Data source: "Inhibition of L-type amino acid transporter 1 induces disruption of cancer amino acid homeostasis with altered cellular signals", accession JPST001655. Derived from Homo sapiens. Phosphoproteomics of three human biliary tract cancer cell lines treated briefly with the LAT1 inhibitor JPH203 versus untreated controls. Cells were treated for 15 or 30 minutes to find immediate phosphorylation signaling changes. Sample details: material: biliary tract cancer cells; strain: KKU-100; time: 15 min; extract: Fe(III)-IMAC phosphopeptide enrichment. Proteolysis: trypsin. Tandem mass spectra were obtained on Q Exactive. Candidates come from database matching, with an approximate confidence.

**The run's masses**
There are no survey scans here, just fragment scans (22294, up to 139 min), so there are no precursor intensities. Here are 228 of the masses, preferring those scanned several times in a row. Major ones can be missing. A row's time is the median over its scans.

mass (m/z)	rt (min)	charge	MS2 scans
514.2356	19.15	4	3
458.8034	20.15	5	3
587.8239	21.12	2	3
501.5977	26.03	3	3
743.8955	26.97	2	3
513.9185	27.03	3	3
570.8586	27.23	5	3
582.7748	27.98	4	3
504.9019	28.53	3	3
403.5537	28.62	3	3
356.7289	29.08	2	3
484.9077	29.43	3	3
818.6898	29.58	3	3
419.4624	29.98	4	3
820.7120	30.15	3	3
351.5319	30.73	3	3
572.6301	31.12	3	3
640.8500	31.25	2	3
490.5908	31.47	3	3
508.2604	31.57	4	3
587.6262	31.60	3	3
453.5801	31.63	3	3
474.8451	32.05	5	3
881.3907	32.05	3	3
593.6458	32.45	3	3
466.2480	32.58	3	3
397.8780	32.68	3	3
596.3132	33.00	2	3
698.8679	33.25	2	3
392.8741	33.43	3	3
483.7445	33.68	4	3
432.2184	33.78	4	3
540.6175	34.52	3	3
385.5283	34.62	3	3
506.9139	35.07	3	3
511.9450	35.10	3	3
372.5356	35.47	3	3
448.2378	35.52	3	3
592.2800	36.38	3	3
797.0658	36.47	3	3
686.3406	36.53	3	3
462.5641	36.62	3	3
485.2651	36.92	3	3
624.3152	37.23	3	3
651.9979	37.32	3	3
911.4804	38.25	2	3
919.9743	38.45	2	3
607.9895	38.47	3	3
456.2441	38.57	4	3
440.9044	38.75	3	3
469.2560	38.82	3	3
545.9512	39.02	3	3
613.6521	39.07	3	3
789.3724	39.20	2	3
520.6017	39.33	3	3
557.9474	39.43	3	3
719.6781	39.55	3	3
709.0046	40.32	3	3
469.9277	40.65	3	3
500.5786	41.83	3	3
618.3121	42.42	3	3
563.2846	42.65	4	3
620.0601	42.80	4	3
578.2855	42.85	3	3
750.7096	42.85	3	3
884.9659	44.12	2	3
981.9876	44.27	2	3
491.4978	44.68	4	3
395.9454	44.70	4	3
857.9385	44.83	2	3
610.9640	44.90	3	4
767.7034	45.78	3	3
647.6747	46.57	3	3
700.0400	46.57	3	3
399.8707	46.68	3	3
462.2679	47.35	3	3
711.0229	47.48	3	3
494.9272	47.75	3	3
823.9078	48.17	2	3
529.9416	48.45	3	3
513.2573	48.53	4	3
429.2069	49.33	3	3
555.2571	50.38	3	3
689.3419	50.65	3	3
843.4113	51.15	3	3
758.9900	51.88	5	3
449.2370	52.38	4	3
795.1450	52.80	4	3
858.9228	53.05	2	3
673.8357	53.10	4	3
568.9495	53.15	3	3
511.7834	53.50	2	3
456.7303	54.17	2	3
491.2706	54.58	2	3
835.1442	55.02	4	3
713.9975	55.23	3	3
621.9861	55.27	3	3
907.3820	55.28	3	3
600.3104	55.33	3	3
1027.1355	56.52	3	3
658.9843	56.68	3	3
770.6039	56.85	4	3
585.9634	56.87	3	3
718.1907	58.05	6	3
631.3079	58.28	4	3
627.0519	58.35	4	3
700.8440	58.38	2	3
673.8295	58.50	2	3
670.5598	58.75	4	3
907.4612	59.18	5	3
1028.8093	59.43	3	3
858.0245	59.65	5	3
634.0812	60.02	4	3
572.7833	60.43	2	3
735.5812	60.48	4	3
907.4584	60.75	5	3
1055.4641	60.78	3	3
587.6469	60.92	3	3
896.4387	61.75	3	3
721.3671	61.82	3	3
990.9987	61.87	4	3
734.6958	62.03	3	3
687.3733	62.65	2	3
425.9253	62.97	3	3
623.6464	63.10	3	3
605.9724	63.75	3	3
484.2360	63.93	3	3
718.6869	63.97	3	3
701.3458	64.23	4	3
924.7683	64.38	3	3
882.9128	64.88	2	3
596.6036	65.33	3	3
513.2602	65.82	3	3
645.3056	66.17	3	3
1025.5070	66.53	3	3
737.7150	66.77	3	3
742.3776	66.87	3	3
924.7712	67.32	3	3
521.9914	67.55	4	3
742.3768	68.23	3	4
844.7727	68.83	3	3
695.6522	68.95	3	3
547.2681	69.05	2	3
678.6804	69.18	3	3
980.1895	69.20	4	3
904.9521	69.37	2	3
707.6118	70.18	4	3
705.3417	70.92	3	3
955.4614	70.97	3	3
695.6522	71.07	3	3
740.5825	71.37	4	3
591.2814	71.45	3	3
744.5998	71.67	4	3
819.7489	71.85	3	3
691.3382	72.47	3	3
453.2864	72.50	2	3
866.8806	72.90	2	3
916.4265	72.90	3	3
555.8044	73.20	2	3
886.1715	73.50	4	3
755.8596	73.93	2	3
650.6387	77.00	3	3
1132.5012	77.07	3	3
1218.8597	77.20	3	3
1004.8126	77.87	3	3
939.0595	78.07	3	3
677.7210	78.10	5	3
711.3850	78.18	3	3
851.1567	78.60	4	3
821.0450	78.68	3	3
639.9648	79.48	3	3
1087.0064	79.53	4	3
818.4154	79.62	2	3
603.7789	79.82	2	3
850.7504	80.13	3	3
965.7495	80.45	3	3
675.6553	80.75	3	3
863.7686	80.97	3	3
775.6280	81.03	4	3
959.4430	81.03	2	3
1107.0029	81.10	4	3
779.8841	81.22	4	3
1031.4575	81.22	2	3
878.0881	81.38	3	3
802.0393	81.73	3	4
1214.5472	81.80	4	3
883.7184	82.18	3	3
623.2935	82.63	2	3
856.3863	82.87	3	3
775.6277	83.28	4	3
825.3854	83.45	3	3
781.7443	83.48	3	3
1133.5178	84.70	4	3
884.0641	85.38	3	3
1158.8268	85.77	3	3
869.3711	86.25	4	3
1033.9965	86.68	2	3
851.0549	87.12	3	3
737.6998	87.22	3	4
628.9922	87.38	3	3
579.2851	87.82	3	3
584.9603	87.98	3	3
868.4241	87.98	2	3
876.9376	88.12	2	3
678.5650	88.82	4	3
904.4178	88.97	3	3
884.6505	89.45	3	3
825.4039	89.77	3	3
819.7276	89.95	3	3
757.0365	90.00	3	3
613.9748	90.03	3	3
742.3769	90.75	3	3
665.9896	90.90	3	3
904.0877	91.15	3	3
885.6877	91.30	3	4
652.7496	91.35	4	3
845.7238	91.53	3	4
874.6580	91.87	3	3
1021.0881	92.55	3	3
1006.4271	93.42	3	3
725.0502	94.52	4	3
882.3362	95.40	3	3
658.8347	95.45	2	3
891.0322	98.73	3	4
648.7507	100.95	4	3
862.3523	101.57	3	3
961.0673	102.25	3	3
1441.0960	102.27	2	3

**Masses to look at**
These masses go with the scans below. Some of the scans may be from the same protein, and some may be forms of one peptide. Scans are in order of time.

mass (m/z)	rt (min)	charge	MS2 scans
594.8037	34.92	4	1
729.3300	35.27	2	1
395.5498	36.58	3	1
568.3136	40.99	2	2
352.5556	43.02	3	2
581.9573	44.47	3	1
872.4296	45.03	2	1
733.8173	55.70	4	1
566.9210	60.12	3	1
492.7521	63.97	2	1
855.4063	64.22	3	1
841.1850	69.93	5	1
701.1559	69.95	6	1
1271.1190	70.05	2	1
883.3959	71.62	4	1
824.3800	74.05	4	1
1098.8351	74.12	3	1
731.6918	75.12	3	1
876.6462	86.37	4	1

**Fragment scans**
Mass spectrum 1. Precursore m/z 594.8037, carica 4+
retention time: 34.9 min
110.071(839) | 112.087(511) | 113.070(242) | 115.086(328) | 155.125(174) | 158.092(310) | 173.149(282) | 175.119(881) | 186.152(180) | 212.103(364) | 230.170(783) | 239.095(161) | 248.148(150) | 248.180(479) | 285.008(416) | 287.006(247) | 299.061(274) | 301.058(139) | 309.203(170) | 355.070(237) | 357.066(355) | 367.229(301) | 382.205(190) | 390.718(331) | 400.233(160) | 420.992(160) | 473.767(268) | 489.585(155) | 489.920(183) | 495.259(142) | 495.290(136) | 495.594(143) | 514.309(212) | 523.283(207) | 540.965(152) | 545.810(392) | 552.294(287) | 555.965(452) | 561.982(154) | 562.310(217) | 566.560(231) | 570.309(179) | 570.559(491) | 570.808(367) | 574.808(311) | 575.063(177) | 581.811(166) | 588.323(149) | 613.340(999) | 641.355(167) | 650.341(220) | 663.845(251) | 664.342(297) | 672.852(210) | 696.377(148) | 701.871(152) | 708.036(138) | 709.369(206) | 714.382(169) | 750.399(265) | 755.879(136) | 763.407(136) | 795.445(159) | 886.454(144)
Interpretation: (+229.16)-HQERPPESHRVT(+79.97)PNLNR
Probability correct: 98%
Protein: Zinc finger and BTB domain-containing protein 37 (ZBTB37, Q5TC79)
Ion assignments:
* 175.12 = y1
* 613.34 = y5
* 367.23 = b1
* 495.29 = b2
* 248.15 = b2²⁺
* 390.72 = b4²⁺
* 552.29 = b7²⁺
* 664.34 = b9²⁺
* 495.26 = b10³⁺
* 158.09 = y1-NH3
* 696.38 = y6-H3PO4
* 795.45 = y7-H3PO4
* 588.32 = y10-H3PO4²⁺
* 763.41 = b4-NH3
* 382.21 = b4-NH3²⁺
* 570.31 = prec-H3PO4⁴⁺
* 110.07 = imm. H
* 112.09 = imm. R-NH3
* 230.17 = intact tag
* 495.59 = b10³⁺ isotope

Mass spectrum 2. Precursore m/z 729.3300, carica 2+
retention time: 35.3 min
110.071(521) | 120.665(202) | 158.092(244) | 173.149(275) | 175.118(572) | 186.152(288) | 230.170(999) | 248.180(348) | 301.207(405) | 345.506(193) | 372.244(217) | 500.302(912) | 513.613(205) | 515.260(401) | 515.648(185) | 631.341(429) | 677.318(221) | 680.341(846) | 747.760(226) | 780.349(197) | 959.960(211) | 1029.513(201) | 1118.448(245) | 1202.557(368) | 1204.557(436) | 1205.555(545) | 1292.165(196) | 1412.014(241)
Interpretation: (+229.16)-AAQMHS(+79.97)GYQR
Probability correct: 90%
Lower-ranked matches: (+229.16)-AAQMHSGY(+79.97)QR (confidence 5%)
Protein: RNA-binding protein 14 (RBM14, Q96PK6)
Ion assignments for the first candidate:
* 175.12 = y1
* 301.21 = b1
* 372.24 = b2
* 500.30 = b3
* 631.34 = b4
* 158.09 = y1-NH3
* 680.34 = prec-H3PO4²⁺
* 110.07 = imm. H
* 230.17 = intact tag

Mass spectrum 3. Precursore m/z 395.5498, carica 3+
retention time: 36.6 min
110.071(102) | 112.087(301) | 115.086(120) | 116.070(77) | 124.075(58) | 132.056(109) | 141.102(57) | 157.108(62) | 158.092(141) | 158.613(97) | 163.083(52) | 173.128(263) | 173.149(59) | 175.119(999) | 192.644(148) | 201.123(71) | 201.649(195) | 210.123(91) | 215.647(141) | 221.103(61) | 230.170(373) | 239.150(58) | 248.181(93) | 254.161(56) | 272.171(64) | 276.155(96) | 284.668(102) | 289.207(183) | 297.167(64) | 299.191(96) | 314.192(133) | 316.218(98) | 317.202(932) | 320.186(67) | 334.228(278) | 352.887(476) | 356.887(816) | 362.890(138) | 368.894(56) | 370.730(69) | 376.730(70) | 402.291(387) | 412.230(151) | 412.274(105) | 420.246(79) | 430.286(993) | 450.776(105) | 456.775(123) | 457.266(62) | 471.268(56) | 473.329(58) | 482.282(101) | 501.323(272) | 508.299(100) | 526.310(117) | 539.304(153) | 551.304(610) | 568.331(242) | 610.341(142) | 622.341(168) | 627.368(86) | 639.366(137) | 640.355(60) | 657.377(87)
Interpretation: (+229.16)-SIASS(+79.97)VRR
Probability correct: 70%
Lower-ranked matches: (+229.16)-SIAS(+79.97)SVRR (confidence 30%)
Protein: Protein KRI1 homolog (KRI1, Q8N9T8)
Ion assignments for the first candidate:
* 175.12 = y1
* 215.65 = y3²⁺
* 317.20 = b1
* 430.29 = b2
* 501.32 = b3
* 157.11 = y1-H2O
* 158.09 = y1-NH3
* 314.19 = y2-NH3
* 412.27 = b2-H2O
* 657.38 = b5-H3PO4
* 456.78 = b7-H3PO4²⁺
* 289.21 = a1
* 402.29 = a2
* 473.33 = a3
* 362.89 = prec-H3PO4³⁺
* 112.09 = imm. R-NH3
* 230.17 = intact tag

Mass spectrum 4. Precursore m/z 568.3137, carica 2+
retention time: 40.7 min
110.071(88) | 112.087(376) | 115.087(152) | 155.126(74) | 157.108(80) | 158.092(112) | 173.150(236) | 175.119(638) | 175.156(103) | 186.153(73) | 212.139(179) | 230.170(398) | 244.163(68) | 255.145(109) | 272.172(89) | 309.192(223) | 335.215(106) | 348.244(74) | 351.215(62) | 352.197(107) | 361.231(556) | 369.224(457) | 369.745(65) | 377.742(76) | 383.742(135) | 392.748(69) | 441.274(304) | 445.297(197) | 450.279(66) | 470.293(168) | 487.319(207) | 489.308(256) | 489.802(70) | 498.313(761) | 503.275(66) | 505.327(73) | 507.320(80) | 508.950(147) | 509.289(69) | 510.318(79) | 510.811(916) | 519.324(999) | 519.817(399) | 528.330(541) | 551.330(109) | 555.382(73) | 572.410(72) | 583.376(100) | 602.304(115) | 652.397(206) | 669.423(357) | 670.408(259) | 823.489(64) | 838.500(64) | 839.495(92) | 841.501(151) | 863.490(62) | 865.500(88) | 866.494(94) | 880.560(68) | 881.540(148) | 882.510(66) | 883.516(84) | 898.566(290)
Interpretation: (+229.16)-TRLS(+79.97)PPR
Probability correct: 99%
Protein: RNA-binding protein 14 (RBM14, Q96PK6)
Ion assignments:
* 175.12 = y1
* 272.17 = y2
* 369.22 = y3
* 487.32 = b2
* 157.11 = y1-H2O
* 158.09 = y1-NH3
* 255.15 = y2-NH3
* 351.22 = y3-H2O
* 352.20 = y3-NH3
* 551.33 = y5-H3PO4
* 470.29 = b2-NH3
* 583.38 = b3-NH3
* 669.42 = b4-H3PO4
* 335.22 = b4-H3PO4²⁺
* 383.74 = b5-H3PO4²⁺
* 572.41 = a3
* 519.32 = prec-H3PO4²⁺
* 112.09 = imm. R-NH3
* 230.17 = intact tag

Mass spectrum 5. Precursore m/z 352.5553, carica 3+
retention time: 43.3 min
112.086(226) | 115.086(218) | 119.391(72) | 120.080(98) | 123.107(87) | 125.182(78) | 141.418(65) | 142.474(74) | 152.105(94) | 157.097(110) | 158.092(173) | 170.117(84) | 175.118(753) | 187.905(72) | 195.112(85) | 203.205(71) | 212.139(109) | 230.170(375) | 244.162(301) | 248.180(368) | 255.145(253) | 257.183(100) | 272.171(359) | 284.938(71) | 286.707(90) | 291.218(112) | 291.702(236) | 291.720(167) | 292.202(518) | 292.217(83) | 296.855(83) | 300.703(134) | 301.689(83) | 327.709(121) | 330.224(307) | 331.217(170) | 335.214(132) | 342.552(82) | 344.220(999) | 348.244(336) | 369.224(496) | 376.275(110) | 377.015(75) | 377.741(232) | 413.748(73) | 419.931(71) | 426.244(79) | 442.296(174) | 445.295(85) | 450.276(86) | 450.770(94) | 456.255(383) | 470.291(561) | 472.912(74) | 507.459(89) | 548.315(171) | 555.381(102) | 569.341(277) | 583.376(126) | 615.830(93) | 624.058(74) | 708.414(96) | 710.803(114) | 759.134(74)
Compared with scan 4, this peptide measures about 79.97 Da lighter. The peaks in common include scan 4's y1, y2 and y3.
Interpretation: (+229.16)-TRLSPPR
Probability correct: 99%
Protein: RNA-binding protein 14 (RBM14, Q96PK6)
Ion assignments:
* 175.12 = y1
* 272.17 = y2
* 369.22 = y3
* 456.26 = y4
* 569.34 = y5
* 331.22 = b1
* 244.16 = b2²⁺
* 300.70 = b3²⁺
* 344.22 = b4²⁺
* 158.09 = y1-NH3
* 255.15 = y2-NH3
* 708.41 = y6-NH3
* 470.29 = b2-NH3
* 583.38 = b3-NH3
* 291.70 = b3-H2O²⁺
* 335.21 = b4-H2O²⁺
* 195.11 = int PP
* 112.09 = imm. R-NH3
* 230.17 = intact tag

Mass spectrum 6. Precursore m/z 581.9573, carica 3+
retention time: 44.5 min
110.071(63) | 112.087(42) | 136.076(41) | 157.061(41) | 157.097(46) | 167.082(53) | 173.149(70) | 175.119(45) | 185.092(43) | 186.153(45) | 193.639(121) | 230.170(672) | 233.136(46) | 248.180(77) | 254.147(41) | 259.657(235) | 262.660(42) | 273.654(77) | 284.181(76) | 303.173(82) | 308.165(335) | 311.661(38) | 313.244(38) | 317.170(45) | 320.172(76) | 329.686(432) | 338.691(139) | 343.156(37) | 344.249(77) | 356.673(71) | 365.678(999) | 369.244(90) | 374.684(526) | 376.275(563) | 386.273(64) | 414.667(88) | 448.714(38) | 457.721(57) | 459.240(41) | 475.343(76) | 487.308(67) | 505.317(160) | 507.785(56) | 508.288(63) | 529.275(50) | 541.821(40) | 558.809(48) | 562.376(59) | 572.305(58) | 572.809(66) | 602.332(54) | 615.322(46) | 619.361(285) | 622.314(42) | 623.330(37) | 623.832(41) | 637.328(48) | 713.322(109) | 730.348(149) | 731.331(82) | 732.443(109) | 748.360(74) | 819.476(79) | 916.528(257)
Interpretation: (+229.16)-RC(+57.02)S(+79.97)DPSLNEK(+229.16)
Probability correct: 99%
Protein: Phosphatidylinositol-3,5-bisphosphate 3-phosphatase MTMR3 (MTMR3, Q13615)
Ion assignments:
* 376.28 = y1
* 505.32 = y2
* 619.36 = y3
* 732.44 = y4
* 819.48 = y5
* 916.53 = y6
* 386.27 = b1
* 193.64 = b1²⁺
* 273.65 = b2²⁺
* 414.67 = b4²⁺
* 487.31 = y2-H2O
* 602.33 = y3-NH3
* 529.28 = b2-NH3
* 615.32 = b3-H3PO4
* 308.17 = b3-H3PO4²⁺
* 730.35 = b4-H3PO4
* 365.68 = b4-H3PO4²⁺
* 457.72 = b6-H3PO4²⁺
* 157.10 = int PS-CO
* 167.08 = int PS-H2O
* 185.09 = int PS
* 112.09 = imm. R-NH3
* 230.17 = intact tag

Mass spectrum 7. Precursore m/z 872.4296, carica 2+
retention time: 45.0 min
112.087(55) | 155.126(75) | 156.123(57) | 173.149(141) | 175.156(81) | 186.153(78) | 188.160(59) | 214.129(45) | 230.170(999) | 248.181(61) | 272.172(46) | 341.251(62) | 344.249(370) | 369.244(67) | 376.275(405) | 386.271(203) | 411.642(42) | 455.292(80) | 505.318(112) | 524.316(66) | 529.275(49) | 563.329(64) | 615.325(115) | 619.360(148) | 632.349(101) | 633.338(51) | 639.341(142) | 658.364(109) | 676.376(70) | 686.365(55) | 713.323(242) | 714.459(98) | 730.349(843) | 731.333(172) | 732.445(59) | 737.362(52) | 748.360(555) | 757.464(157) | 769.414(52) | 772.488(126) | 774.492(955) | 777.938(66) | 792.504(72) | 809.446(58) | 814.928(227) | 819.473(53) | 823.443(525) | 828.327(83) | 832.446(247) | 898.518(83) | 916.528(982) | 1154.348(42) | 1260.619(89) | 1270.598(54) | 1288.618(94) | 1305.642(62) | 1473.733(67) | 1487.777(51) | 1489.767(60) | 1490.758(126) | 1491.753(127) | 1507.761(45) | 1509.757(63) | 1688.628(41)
The same neutral mass as scan 6, in a different charge state. A modification may sit on another residue here, which would move the fragments between the two sites. Recurring here: that scan's b1, y1, y2, y3 and y4.
Interpretation: (+229.16)-RC(+57.02)SDPS(+79.97)LNEK(+229.16)
Probability correct: 60%
Lower-ranked matches: (+229.16)-RC(+57.02)S(+79.97)DPSLNEK(+229.16) (confidence 35%)
Protein: Phosphatidylinositol-3,5-bisphosphate 3-phosphatase MTMR3 (MTMR3, Q13615)
Ion assignments for the first candidate:
* 376.28 = y1
* 505.32 = y2
* 619.36 = y3
* 732.45 = y4
* 386.27 = b1
* 633.34 = b3
* 748.36 = b4
* 898.52 = y6-H3PO4
* 1260.62 = y9-H3PO4
* 529.28 = b2-NH3
* 615.33 = b3-H2O
* 730.35 = b4-H2O
* 731.33 = b4-NH3
* 1270.60 = b9-H3PO4
* 823.44 = prec-H3PO4²⁺
* 112.09 = imm. R-NH3
* 230.17 = intact tag

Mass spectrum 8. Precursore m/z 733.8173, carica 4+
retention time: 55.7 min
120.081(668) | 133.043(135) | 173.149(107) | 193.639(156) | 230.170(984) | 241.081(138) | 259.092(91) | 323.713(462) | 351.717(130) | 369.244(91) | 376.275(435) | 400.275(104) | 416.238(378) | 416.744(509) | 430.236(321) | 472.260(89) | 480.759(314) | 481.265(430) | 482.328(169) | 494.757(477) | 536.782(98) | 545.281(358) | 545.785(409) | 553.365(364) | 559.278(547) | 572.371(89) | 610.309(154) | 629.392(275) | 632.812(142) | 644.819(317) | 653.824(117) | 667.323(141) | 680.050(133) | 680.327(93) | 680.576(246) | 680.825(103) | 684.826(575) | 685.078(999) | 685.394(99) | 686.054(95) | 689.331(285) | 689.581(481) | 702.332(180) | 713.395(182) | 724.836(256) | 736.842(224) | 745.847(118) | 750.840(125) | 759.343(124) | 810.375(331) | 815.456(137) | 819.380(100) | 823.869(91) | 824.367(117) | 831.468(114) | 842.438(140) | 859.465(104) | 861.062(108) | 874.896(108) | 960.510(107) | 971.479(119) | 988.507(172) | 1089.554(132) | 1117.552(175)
Interpretation: (+229.16)-RIAC(+57.02)EEEFS(+79.97)DS(+79.97)EEEGEGGRK(+229.16)
Probability correct: 99%
Protein: Histone deacetylase 1 (HDAC1, Q13547)
Ion assignments:
* 376.28 = y1
* 323.71 = y4²⁺
* 416.74 = y6²⁺
* 481.27 = y7²⁺
* 545.79 = y8²⁺
* 610.31 = y9²⁺
* 193.64 = b1²⁺
* 859.47 = b5
* 430.24 = b5²⁺
* 988.51 = b6
* 494.76 = b6²⁺
* 1117.55 = b7
* 559.28 = b7²⁺
* 632.81 = b8²⁺
* 572.37 = y3-NH3
* 629.39 = y4-NH3
* 815.46 = y6-NH3
* 472.26 = y7-H2O²⁺
* 536.78 = y8-H2O²⁺
* 644.82 = y10-H3PO4²⁺
* 702.33 = y11-H3PO4²⁺
* 482.33 = b2-NH3
* 553.37 = b3-NH3
* 713.40 = b4-NH3
* 842.44 = b5-NH3
* 971.48 = b6-NH3
* 667.32 = b9-H3PO4²⁺
* 724.84 = b10-H3PO4²⁺
* 831.47 = a5
* 960.51 = a6
* 1089.55 = a7
* 241.08 = int EE-H2O
* 259.09 = int EE
* 120.08 = imm. F
* 133.04 = imm. C(cam)
* 230.17 = intact tag

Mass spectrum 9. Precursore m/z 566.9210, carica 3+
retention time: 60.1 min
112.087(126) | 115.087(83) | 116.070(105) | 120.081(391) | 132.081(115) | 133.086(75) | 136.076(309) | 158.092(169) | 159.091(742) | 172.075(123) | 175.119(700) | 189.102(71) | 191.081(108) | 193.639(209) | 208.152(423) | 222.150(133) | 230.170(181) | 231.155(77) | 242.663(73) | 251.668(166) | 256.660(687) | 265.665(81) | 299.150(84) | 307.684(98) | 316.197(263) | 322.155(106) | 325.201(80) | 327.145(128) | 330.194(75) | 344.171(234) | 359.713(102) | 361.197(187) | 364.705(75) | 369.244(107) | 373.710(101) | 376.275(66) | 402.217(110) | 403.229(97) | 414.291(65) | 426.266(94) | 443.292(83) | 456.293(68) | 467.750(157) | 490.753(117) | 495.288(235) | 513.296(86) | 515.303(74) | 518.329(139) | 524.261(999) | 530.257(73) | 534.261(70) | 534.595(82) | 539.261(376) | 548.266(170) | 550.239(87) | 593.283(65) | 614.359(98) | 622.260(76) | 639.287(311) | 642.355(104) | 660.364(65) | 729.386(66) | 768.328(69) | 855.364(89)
Interpretation: (+229.16)-RGS(+79.97)FSSENYWR picked at isotope +1
Probability correct: 20%
Lower-ranked matches: (+229.16)-RGSFSSEN(+0.98)Y(+79.97)WR (confidence 10%); (+229.16)-RGSFS(+79.97)SENYWR picked at isotope +1 (confidence 5%)
Protein: RNA demethylase ALKBH5 (ALKBH5, Q6P6C2), if the peptide is right
Ion assignments for the first candidate:
* 175.12 = y1
* 361.20 = y2
* 524.26 = y3
* 193.64 = b1²⁺
* 443.29 = b2
* 222.15 = b2²⁺
* 158.09 = y1-NH3
* 344.17 = y2-NH3
* 426.27 = b2-NH3
* 256.66 = b3-H3PO4²⁺
* 330.19 = b4-H3PO4²⁺
* 373.71 = b5-H3PO4²⁺
* 112.09 = imm. R-NH3
* 120.08 = imm. F
* 136.08 = imm. Y
* 159.09 = imm. W
* 230.17 = intact tag

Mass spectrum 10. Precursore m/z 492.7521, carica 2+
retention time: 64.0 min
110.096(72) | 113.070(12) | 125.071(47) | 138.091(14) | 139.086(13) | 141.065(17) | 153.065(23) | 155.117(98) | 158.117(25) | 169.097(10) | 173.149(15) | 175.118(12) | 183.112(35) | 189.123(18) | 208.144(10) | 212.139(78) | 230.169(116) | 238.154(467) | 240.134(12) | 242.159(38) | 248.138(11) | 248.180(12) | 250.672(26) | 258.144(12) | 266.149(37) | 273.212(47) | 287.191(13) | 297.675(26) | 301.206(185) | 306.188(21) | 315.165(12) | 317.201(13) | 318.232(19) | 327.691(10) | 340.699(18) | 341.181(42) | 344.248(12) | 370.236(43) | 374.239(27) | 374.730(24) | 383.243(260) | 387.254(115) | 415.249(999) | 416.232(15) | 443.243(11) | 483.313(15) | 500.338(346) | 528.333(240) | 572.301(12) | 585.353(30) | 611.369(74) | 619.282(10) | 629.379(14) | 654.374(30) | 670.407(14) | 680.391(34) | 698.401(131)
Interpretation: (+229.16)-ANITS(+79.97)LG
Probability correct: 90%
Lower-ranked matches: (+229.16)-ANIT(+79.97)SLG (confidence 10%)
Protein: Dihydropyrimidinase-related protein 2 (DPYSL2, Q16555)
Ion assignments for the first candidate:
* 189.12 = y2
* 301.21 = b1
* 415.25 = b2
* 528.33 = b3
* 629.38 = b4
* 258.14 = y3-H3PO4
* 611.37 = b4-H2O
* 698.40 = b5-H3PO4
* 273.21 = a1
* 387.25 = a2
* 500.34 = a3
* 230.17 = intact tag

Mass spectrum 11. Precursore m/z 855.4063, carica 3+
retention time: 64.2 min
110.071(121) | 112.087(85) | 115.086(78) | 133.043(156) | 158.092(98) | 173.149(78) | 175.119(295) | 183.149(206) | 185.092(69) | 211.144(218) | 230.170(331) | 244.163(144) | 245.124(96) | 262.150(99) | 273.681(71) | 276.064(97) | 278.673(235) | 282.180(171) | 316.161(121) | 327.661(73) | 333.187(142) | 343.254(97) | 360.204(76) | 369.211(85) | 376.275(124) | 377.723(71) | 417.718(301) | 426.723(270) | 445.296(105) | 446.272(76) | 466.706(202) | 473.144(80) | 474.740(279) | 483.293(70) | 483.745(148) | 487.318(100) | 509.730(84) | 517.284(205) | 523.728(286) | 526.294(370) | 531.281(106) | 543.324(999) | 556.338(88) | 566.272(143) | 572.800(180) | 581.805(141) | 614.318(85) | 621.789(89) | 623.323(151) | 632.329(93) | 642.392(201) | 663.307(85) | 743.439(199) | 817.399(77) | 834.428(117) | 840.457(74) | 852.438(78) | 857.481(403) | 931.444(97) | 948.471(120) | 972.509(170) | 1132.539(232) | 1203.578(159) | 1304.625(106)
Interpretation: (+229.16)-TRS(+79.97)YDNLTTAC(+57.02)DNTVPLASR
Probability correct: 98%
Protein: Phosphatidylinositol-3,5-bisphosphate 3-phosphatase MTMR3 (MTMR3, Q13615)
Ion assignments:
* 175.12 = y1
* 262.15 = y2
* 333.19 = y3
* 446.27 = y4
* 543.32 = y5
* 642.39 = y6
* 743.44 = y7
* 857.48 = y8
* 972.51 = y9
* 1132.54 = y10
* 1203.58 = y11
* 1304.63 = y12
* 487.32 = b2
* 244.16 = b2²⁺
* 327.66 = b3²⁺
* 466.71 = b5²⁺
* 523.73 = b6²⁺
* 158.09 = y1-NH3
* 245.12 = y2-NH3
* 316.16 = y3-NH3
* 526.29 = y5-NH3
* 840.46 = y8-NH3
* 556.34 = b3-H3PO4
* 278.67 = b3-H3PO4²⁺
* 360.20 = b4-H3PO4²⁺
* 834.43 = b5-H3PO4
* 417.72 = b5-H3PO4²⁺
* 948.47 = b6-H3PO4
* 474.74 = b6-H3PO4²⁺
* 531.28 = b7-H3PO4²⁺
* 581.81 = b8-H3PO4²⁺
* 621.79 = b8-H2O²⁺
* 632.33 = b9-H3PO4²⁺
* 183.15 = int PL-CO
* 211.14 = int PL
* 276.06 = int C(+57.02)D
* 282.18 = int PLA
* 369.21 = int PLAS
* 112.09 = imm. R-NH3
* 133.04 = imm. C(cam)
* 230.17 = intact tag

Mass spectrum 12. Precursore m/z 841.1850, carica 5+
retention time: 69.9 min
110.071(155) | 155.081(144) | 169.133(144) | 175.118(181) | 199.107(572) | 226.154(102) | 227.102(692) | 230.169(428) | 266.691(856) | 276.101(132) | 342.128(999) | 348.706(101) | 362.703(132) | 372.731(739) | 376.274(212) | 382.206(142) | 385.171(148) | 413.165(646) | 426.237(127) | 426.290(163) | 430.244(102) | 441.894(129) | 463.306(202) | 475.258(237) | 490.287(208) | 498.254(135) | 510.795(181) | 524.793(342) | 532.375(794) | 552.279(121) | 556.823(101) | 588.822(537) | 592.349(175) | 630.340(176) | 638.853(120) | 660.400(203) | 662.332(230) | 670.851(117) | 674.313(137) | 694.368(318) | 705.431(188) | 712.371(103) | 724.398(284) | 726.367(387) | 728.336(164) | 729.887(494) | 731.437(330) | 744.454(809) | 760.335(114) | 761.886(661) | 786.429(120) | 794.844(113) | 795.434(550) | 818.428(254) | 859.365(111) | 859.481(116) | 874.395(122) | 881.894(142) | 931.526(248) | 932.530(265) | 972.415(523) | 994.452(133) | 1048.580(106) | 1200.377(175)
Interpretation: (+229.16)-M(+15.99)LPHAPGVQM(+15.99)QAIPEDAIPEES(+79.97)GDEDEDDPDK(+229.16)R
Probability correct: 99%
Protein: Histone deacetylase 1 (HDAC1, Q13547)
Ion assignments:
* 175.12 = y1
* 532.38 = y2
* 266.69 = y2²⁺
* 744.45 = y4
* 372.73 = y4²⁺
* 859.48 = y5
* 430.24 = y5²⁺
* 552.28 = y7²⁺
* 674.31 = y9²⁺
* 760.34 = y11²⁺
* 490.29 = b2
* 724.40 = b4
* 362.70 = b4²⁺
* 795.43 = b5
* 475.26 = b7²⁺
* 1048.58 = b8
* 524.79 = b8²⁺
* 588.82 = b9²⁺
* 662.33 = b10²⁺
* 726.37 = b11²⁺
* 761.89 = b12²⁺
* 818.43 = b13²⁺
* 794.84 = y12-H3PO4²⁺
* 859.37 = y13-H3PO4²⁺
* 972.42 = y15-H3PO4²⁺
* 426.29 = b2-CH4SO
* 660.40 = b4-CH4SO
* 731.44 = b5-CH4SO
* 155.08 = int PG
* 199.11 = int PE-CO
* 227.10 = int PE
* 276.10 = int QM(+15.99)
* 342.13 = int PED
* 382.21 = int PGVQ
* 413.17 = int PEDA
* 110.07 = imm. H
* 230.17 = intact tag

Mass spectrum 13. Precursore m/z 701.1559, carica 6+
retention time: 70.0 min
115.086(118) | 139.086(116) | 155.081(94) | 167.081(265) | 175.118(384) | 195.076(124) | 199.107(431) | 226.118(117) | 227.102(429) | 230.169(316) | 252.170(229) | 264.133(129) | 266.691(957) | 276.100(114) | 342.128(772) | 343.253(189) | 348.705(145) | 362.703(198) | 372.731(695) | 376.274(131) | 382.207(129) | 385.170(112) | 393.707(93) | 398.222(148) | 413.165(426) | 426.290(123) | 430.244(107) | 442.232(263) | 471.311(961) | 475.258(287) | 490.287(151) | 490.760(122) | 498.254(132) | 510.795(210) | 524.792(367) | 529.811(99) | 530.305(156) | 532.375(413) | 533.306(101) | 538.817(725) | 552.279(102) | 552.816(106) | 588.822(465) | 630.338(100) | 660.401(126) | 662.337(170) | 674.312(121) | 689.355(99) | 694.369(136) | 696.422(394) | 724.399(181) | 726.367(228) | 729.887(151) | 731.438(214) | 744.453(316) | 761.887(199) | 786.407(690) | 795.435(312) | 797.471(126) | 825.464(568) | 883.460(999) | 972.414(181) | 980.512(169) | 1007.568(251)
The same neutral mass as scan 12, in a different charge state and at about the same time. The peaks in common include scan 12's y1, y2, y2²⁺, y4, y4²⁺, y5²⁺, y7²⁺ and y9²⁺.
Interpretation: (+229.16)-M(+15.99)LPHAPGVQM(+15.99)QAIPEDAIPEES(+79.97)GDEDEDDPDK(+229.16)R
Probability correct: 99%
Protein: Histone deacetylase 1 (HDAC1, Q13547)
Ion assignments:
* 175.12 = y1
* 532.38 = y2
* 266.69 = y2²⁺
* 744.45 = y4
* 372.73 = y4²⁺
* 430.24 = y5²⁺
* 552.28 = y7²⁺
* 674.31 = y9²⁺
* 490.29 = b2
* 724.40 = b4
* 362.70 = b4²⁺
* 795.44 = b5
* 398.22 = b5²⁺
* 475.26 = b7²⁺
* 524.79 = b8²⁺
* 588.82 = b9²⁺
* 662.34 = b10²⁺
* 726.37 = b11²⁺
* 761.89 = b12²⁺
* 972.41 = y15-H3PO4²⁺
* 426.29 = b2-CH4SO
* 660.40 = b4-CH4SO
* 731.44 = b5-CH4SO
* 226.12 = int APG
* 342.13 = int PED
* 382.21 = int PGVQ
* 413.17 = int PEDA
* 230.17 = intact tag

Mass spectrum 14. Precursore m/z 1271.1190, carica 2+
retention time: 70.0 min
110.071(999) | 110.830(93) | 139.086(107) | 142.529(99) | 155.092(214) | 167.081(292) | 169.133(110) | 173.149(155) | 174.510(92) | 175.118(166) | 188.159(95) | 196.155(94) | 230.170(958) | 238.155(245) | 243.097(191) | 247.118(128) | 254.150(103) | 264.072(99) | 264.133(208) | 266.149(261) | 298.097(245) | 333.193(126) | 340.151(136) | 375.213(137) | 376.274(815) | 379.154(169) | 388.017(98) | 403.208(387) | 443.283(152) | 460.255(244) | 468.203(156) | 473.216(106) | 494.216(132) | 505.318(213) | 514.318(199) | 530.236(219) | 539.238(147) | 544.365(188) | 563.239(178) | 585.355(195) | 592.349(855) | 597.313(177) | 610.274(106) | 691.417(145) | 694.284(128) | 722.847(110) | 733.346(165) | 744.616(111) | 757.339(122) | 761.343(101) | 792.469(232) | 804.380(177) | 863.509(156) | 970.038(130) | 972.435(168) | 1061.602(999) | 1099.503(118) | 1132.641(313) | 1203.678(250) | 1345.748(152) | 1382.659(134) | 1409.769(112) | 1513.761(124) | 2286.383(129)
Interpretation: (+42.01)-AEPPS(+79.97)PVHC(+57.02)VAAAAPTATVSEK(+229.16)
Probability correct: 99%
Protein: Lysine-specific demethylase RSBN1L (RSBN1L, Q6PCB5)
Ion assignments:
* 376.27 = y1
* 505.32 = y2
* 592.35 = y3
* 691.42 = y4
* 792.47 = y5
* 863.51 = y6
* 1061.60 = y8
* 1132.64 = y9
* 1203.68 = y10
* 1345.75 = y12
* 243.10 = b2
* 340.15 = b3
* 1382.66 = b14-H3PO4
* 468.20 = int HC(+57.02)VA
* 494.22 = int PVHC(+57.02)
* 110.07 = imm. H
* 230.17 = intact tag

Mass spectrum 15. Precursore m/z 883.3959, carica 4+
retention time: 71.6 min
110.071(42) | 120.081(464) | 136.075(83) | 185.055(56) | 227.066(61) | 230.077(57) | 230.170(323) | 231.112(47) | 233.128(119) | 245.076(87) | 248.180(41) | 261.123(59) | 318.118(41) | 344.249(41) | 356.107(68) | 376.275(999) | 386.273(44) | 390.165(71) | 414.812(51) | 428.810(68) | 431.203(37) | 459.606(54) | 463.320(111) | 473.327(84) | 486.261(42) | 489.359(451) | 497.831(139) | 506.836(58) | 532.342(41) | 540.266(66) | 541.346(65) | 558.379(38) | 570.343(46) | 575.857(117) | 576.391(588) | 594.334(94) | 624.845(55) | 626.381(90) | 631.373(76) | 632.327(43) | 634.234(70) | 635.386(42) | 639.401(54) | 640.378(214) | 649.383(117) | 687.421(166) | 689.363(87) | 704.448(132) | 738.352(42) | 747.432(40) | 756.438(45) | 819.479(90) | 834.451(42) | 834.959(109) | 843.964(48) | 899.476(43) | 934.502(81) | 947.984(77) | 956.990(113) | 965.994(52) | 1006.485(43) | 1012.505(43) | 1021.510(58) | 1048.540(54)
Interpretation: (+229.16)-RK(+229.16)LS(+79.97)SS(+79.97)S(+79.97)EPYEEDEFNDDQSIK(+229.16)
Probability correct: 60%
Lower-ranked matches: (+229.16)-RK(+229.16)LSS(+79.97)S(+79.97)S(+79.97)EPYEEDEFNDDQSIK(+229.16) (confidence 10%); (+229.16)-RK(+229.16)LS(+79.97)S(+79.97)S(+79.97)SEPYEEDEFNDDQSIK(+229.16) (confidence 10%); (+229.16)-RK(+229.16)LS(+79.97)S(+79.97)SS(+79.97)EPYEEDEFNDDQSIK(+229.16) (confidence 5%)
Protein: SWI/SNF-related matrix-associated actin-dependent regulator of chromatin subfamily A containing DEAD/H box 1 (SMARCAD1, Q9H4L7)
Ion assignments for the first candidate:
* 376.28 = y1
* 489.36 = y2
* 576.39 = y3
* 704.45 = y4
* 819.48 = y5
* 934.50 = y6
* 1048.54 = y7
* 386.27 = b1
* 428.81 = b3²⁺
* 558.38 = y3-H2O
* 687.42 = y4-NH3
* 463.32 = b4-H3PO4²⁺
* 506.84 = b5-H3PO4²⁺
* 738.35 = b8-H3PO4²⁺
* 227.07 = int ED-H2O
* 230.08 = int ND
* 233.13 = int PY-CO
* 245.08 = int ED
* 261.12 = int PY
* 390.17 = int EPY
* 634.23 = int PYEED
* 120.08 = imm. F
* 136.08 = imm. Y
* 230.17 = intact tag

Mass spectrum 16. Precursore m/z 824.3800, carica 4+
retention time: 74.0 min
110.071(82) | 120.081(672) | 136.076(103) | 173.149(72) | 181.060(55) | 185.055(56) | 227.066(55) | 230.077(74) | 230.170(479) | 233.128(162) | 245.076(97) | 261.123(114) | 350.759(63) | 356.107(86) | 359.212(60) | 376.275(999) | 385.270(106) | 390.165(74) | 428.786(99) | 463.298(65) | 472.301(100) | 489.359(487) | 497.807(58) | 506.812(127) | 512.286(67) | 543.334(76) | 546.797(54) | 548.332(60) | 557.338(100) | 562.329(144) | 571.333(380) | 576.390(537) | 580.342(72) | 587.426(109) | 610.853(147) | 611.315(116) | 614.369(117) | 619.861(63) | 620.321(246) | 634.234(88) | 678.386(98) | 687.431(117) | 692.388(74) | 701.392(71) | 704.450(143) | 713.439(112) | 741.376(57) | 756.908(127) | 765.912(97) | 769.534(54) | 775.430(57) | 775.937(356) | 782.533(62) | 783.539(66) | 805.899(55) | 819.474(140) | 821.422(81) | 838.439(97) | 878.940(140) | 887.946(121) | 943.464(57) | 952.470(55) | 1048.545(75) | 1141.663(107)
Interpretation: (+229.16)-K(+229.16)LS(+79.97)SSS(+79.97)EPYEEDEFNDDQSIK(+229.16)
Probability correct: 45%
Lower-ranked matches: (+229.16)-K(+229.16)LS(+79.97)SS(+79.97)SEPYEEDEFNDDQSIK(+229.16) (confidence 35%); (+229.16)-K(+229.16)LS(+79.97)SSSEPY(+79.97)EEDEFNDDQSIK(+229.16) (confidence 10%)
Protein: SWI/SNF-related matrix-associated actin-dependent regulator of chromatin subfamily A containing DEAD/H box 1 (SMARCAD1, Q9H4L7)
Ion assignments for the first candidate:
* 376.28 = y1
* 489.36 = y2
* 576.39 = y3
* 704.45 = y4
* 819.47 = y5
* 1048.55 = y7
* 587.43 = b1
* 350.76 = b2²⁺
* 769.53 = b3-H3PO4
* 385.27 = b3-H3PO4²⁺
* 428.79 = b4-H3PO4²⁺
* 472.30 = b5-H3PO4²⁺
* 512.29 = b5-H2O²⁺
* 620.32 = b7-H3PO4²⁺
* 227.07 = int ED-H2O
* 230.08 = int ND
* 233.13 = int PY-CO
* 245.08 = int ED
* 261.12 = int PY
* 390.17 = int EPY
* 634.23 = int PYEED
* 120.08 = imm. F
* 136.08 = imm. Y
* 230.17 = intact tag

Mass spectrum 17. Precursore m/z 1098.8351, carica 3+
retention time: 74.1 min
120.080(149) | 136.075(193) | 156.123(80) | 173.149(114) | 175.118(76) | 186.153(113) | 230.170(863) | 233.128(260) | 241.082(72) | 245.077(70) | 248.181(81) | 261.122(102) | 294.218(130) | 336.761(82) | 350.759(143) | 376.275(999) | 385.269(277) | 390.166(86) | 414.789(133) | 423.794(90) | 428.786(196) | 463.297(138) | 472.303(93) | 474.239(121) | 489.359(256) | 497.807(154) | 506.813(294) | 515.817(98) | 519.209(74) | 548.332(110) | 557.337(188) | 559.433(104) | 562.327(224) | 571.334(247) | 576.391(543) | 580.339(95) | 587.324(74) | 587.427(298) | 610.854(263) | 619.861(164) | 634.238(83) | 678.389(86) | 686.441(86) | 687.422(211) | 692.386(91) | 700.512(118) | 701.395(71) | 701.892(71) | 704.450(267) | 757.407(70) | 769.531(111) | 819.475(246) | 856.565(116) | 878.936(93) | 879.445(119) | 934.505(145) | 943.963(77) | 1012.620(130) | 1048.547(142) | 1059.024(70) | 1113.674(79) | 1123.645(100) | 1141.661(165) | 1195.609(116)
Interpretation: (+229.16)-K(+229.16)LS(+79.97)SSSEPY(+79.97)EEDEFNDDQSIK(+229.16)
Probability correct: 90%
Lower-ranked matches: (+229.16)-K(+229.16)LSS(+79.97)SSEPY(+79.97)EEDEFNDDQSIK(+229.16) (confidence 10%)
Protein: SWI/SNF-related matrix-associated actin-dependent regulator of chromatin subfamily A containing DEAD/H box 1 (SMARCAD1, Q9H4L7)
Ion assignments for the first candidate:
* 376.28 = y1
* 489.36 = y2
* 576.39 = y3
* 704.45 = y4
* 819.48 = y5
* 934.51 = y6
* 1048.55 = y7
* 1195.61 = y8
* 587.43 = b1
* 294.22 = b1²⁺
* 700.51 = b2
* 350.76 = b2²⁺
* 686.44 = y4-H2O
* 687.42 = y4-NH3
* 769.53 = b3-H3PO4
* 385.27 = b3-H3PO4²⁺
* 856.57 = b4-H3PO4
* 428.79 = b4-H3PO4²⁺
* 472.30 = b5-H3PO4²⁺
* 515.82 = b6-H3PO4²⁺
* 580.34 = b7-H3PO4²⁺
* 559.43 = a1
* 245.08 = int ED
* 120.08 = imm. F
* 136.08 = imm. Y
* 230.17 = intact tag

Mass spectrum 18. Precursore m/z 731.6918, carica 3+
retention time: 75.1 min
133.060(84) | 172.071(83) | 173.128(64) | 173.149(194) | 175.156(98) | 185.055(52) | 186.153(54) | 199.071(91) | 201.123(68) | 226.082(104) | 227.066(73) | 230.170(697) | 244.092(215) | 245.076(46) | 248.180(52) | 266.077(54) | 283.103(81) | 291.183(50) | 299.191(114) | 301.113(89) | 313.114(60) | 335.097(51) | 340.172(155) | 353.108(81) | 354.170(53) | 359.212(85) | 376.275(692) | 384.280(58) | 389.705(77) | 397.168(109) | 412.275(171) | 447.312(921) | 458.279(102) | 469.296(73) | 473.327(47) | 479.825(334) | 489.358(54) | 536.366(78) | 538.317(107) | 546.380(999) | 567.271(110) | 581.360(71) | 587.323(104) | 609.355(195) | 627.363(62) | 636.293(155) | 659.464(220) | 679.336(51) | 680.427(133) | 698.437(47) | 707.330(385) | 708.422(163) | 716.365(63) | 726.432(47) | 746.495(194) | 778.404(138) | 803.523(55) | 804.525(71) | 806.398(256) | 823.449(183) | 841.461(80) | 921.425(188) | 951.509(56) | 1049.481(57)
Interpretation: (+229.16)-S(+79.97)IGS(+79.97)AVDQGNESIVAK(+229.16)
Probability correct: 99%
Protein: Rac GTPase-activating protein 1 (RACGAP1, Q9H0H5)
Ion assignments:
* 376.28 = y1
* 447.31 = y2
* 546.38 = y3
* 659.46 = y4
* 746.50 = y5
* 397.17 = b1
* 567.27 = b3
* 412.28 = b2-H3PO4
* 469.30 = b3-H3PO4
* 636.29 = b4-H3PO4
* 707.33 = b5-H3PO4
* 806.40 = b6-H3PO4
* 921.43 = b7-H3PO4
* 1049.48 = b8-H3PO4
* 172.07 = int GN
* 173.13 = int SI-CO
* 201.12 = int SI
* 244.09 = int DQ
* 301.11 = int DQG
* 230.17 = intact tag

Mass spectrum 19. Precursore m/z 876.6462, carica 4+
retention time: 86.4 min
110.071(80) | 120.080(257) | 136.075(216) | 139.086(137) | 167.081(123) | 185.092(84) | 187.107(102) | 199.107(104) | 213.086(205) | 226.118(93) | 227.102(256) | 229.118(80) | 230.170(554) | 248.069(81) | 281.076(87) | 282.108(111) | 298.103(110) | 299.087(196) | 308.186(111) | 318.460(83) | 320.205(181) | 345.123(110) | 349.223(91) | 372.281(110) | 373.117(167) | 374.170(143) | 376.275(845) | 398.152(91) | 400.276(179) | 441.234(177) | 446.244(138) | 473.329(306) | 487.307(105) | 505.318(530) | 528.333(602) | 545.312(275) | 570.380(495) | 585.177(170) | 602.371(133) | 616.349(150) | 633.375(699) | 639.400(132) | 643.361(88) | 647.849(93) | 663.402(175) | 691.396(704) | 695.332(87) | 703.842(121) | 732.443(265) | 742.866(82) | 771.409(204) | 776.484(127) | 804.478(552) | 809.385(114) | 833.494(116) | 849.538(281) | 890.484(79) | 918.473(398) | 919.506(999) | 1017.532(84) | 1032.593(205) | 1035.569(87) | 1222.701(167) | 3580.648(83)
Interpretation: (+229.16)-GIQYIDLS(+79.97)S(+79.97)DSEDVVSPN(+0.98)C(+57.02)SNTVQEK(+229.16)
Probability correct: 25%
Lower-ranked matches: (+229.16)-GIQYIDLS(+79.97)S(+79.97)DSEDVVSPNC(+57.02)SN(+0.98)TVQEK(+229.16) (confidence 20%); (+229.16)-GIQYIDLS(+79.97)SDSEDVVS(+79.97)PNC(+57.02)SNTVQEK(+229.16) picked at isotope +1 (confidence 10%); (+229.16)-GIQYIDLSS(+79.97)DSEDVVS(+79.97)PNC(+57.02)SNTVQEK(+229.16) picked at isotope +1 (confidence 10%)
Protein: SWI/SNF-related matrix-associated actin-dependent regulator of chromatin subfamily A containing DEAD/H box 1 (SMARCAD1, Q9H4L7), if the peptide is right
Ion assignments for the first candidate:
* 376.28 = y1
* 505.32 = y2
* 633.38 = y3
* 732.44 = y4
* 833.49 = y5
* 703.84 = y10²⁺
* 400.28 = b2
* 528.33 = b3
* 691.40 = b4
* 804.48 = b5
* 919.51 = b6
* 1032.59 = b7
* 487.31 = y2-H2O
* 616.35 = y3-NH3
* 308.19 = y3-H2O²⁺
* 1017.53 = y7-NH3
* 695.33 = y10-NH3²⁺
* 372.28 = a2
* 663.40 = a4
* 776.48 = a5
* 167.08 = int SP-H2O
* 185.09 = int SP
* 187.11 = int VS
* 213.09 = int PN(+0.98)
* 229.12 = int ID
* 248.07 = int C(+57.02)S
* 373.12 = int PN(+0.98)C(+57.02)
* 136.08 = imm. Y
* 230.17 = intact tag

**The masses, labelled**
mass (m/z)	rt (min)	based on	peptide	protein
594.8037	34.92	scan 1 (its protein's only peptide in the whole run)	(+229.16)-HQERPPESHRVT(+79.97)PNLNR	ZBTB37 (rests on one peptide)
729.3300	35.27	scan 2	(+229.16)-AAQMHS(+79.97)GYQR (site uncertain)	RBM14
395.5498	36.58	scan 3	(+229.16)-SIASS(+79.97)VRR (site uncertain)	KRI1
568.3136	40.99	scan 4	(+229.16)-TRLS(+79.97)PPR	RBM14
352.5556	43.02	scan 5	(+229.16)-TRLSPPR	RBM14
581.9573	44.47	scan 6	(+229.16)-RC(+57.02)S(+79.97)DPSLNEK(+229.16)	MTMR3
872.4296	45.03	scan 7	(+229.16)-RC(+57.02)SDPS(+79.97)LNEK(+229.16) (site uncertain)	MTMR3
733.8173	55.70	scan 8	(+229.16)-RIAC(+57.02)EEEFS(+79.97)DS(+79.97)EEEGEGGRK(+229.16)	HDAC1
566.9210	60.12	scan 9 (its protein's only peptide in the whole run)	(+229.16)-RGS(+79.97)FSSENYWR picked at isotope +1 (only a guess)	ALKBH5, if the peptide is right (rests on one peptide)
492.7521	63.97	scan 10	(+229.16)-ANITS(+79.97)LG (site uncertain)	DPYSL2
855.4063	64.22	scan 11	(+229.16)-TRS(+79.97)YDNLTTAC(+57.02)DNTVPLASR	MTMR3
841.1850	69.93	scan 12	(+229.16)-M(+15.99)LPHAPGVQM(+15.99)QAIPEDAIPEES(+79.97)GDEDEDDPDK(+229.16)R	HDAC1
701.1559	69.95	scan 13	(+229.16)-M(+15.99)LPHAPGVQM(+15.99)QAIPEDAIPEES(+79.97)GDEDEDDPDK(+229.16)R	HDAC1
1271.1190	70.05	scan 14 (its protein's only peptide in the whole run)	(+42.01)-AEPPS(+79.97)PVHC(+57.02)VAAAAPTATVSEK(+229.16)	RSBN1L (rests on one peptide)
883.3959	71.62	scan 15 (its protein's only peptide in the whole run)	(+229.16)-RK(+229.16)LS(+79.97)SS(+79.97)S(+79.97)EPYEEDEFNDDQSIK(+229.16) (site uncertain)	SMARCAD1 (rests on one peptide)
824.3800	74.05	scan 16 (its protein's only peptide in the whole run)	(+229.16)-K(+229.16)LS(+79.97)SSS(+79.97)EPYEEDEFNDDQSIK(+229.16) (site uncertain)	SMARCAD1 (rests on one peptide)
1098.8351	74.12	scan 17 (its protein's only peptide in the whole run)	(+229.16)-K(+229.16)LS(+79.97)SSSEPY(+79.97)EEDEFNDDQSIK(+229.16) (site uncertain)	SMARCAD1 (rests on one peptide)
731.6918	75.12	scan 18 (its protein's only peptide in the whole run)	(+229.16)-S(+79.97)IGS(+79.97)AVDQGNESIVAK(+229.16)	RACGAP1 (rests on one peptide)
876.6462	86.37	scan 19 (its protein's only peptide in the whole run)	(+229.16)-GIQYIDLS(+79.97)S(+79.97)DSEDVVSPN(+0.98)C(+57.02)SNTVQEK(+229.16) (only a guess)	SMARCAD1, if the peptide is right (rests on one peptide)

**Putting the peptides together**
- Scans 2, 4 and 5: 2 peptides of RNA-binding protein 14 (RBM14, Q96PK6). These scans cover residues 579-585 and 658-667 of its 669 residues.
- Scans 6, 7 and 11: 2 peptides of Phosphatidylinositol-3,5-bisphosphate 3-phosphatase MTMR3 (MTMR3, Q13615). These scans cover residues 611-640 of its 1198 residues.
- Scans 8, 12 and 13: 2 peptides of Histone deacetylase 1 (HDAC1, Q13547). These scans cover residues 372-404 and 413-432 of its 482 residues.
- Scans 15, 16 and 17: 2 peptides of SWI/SNF-related matrix-associated actin-dependent regulator of chromatin subfamily A containing DEAD/H box 1 (SMARCAD1, Q9H4L7). These scans cover residues 208-229 of its 1026 residues. Scan 19 may belong here too.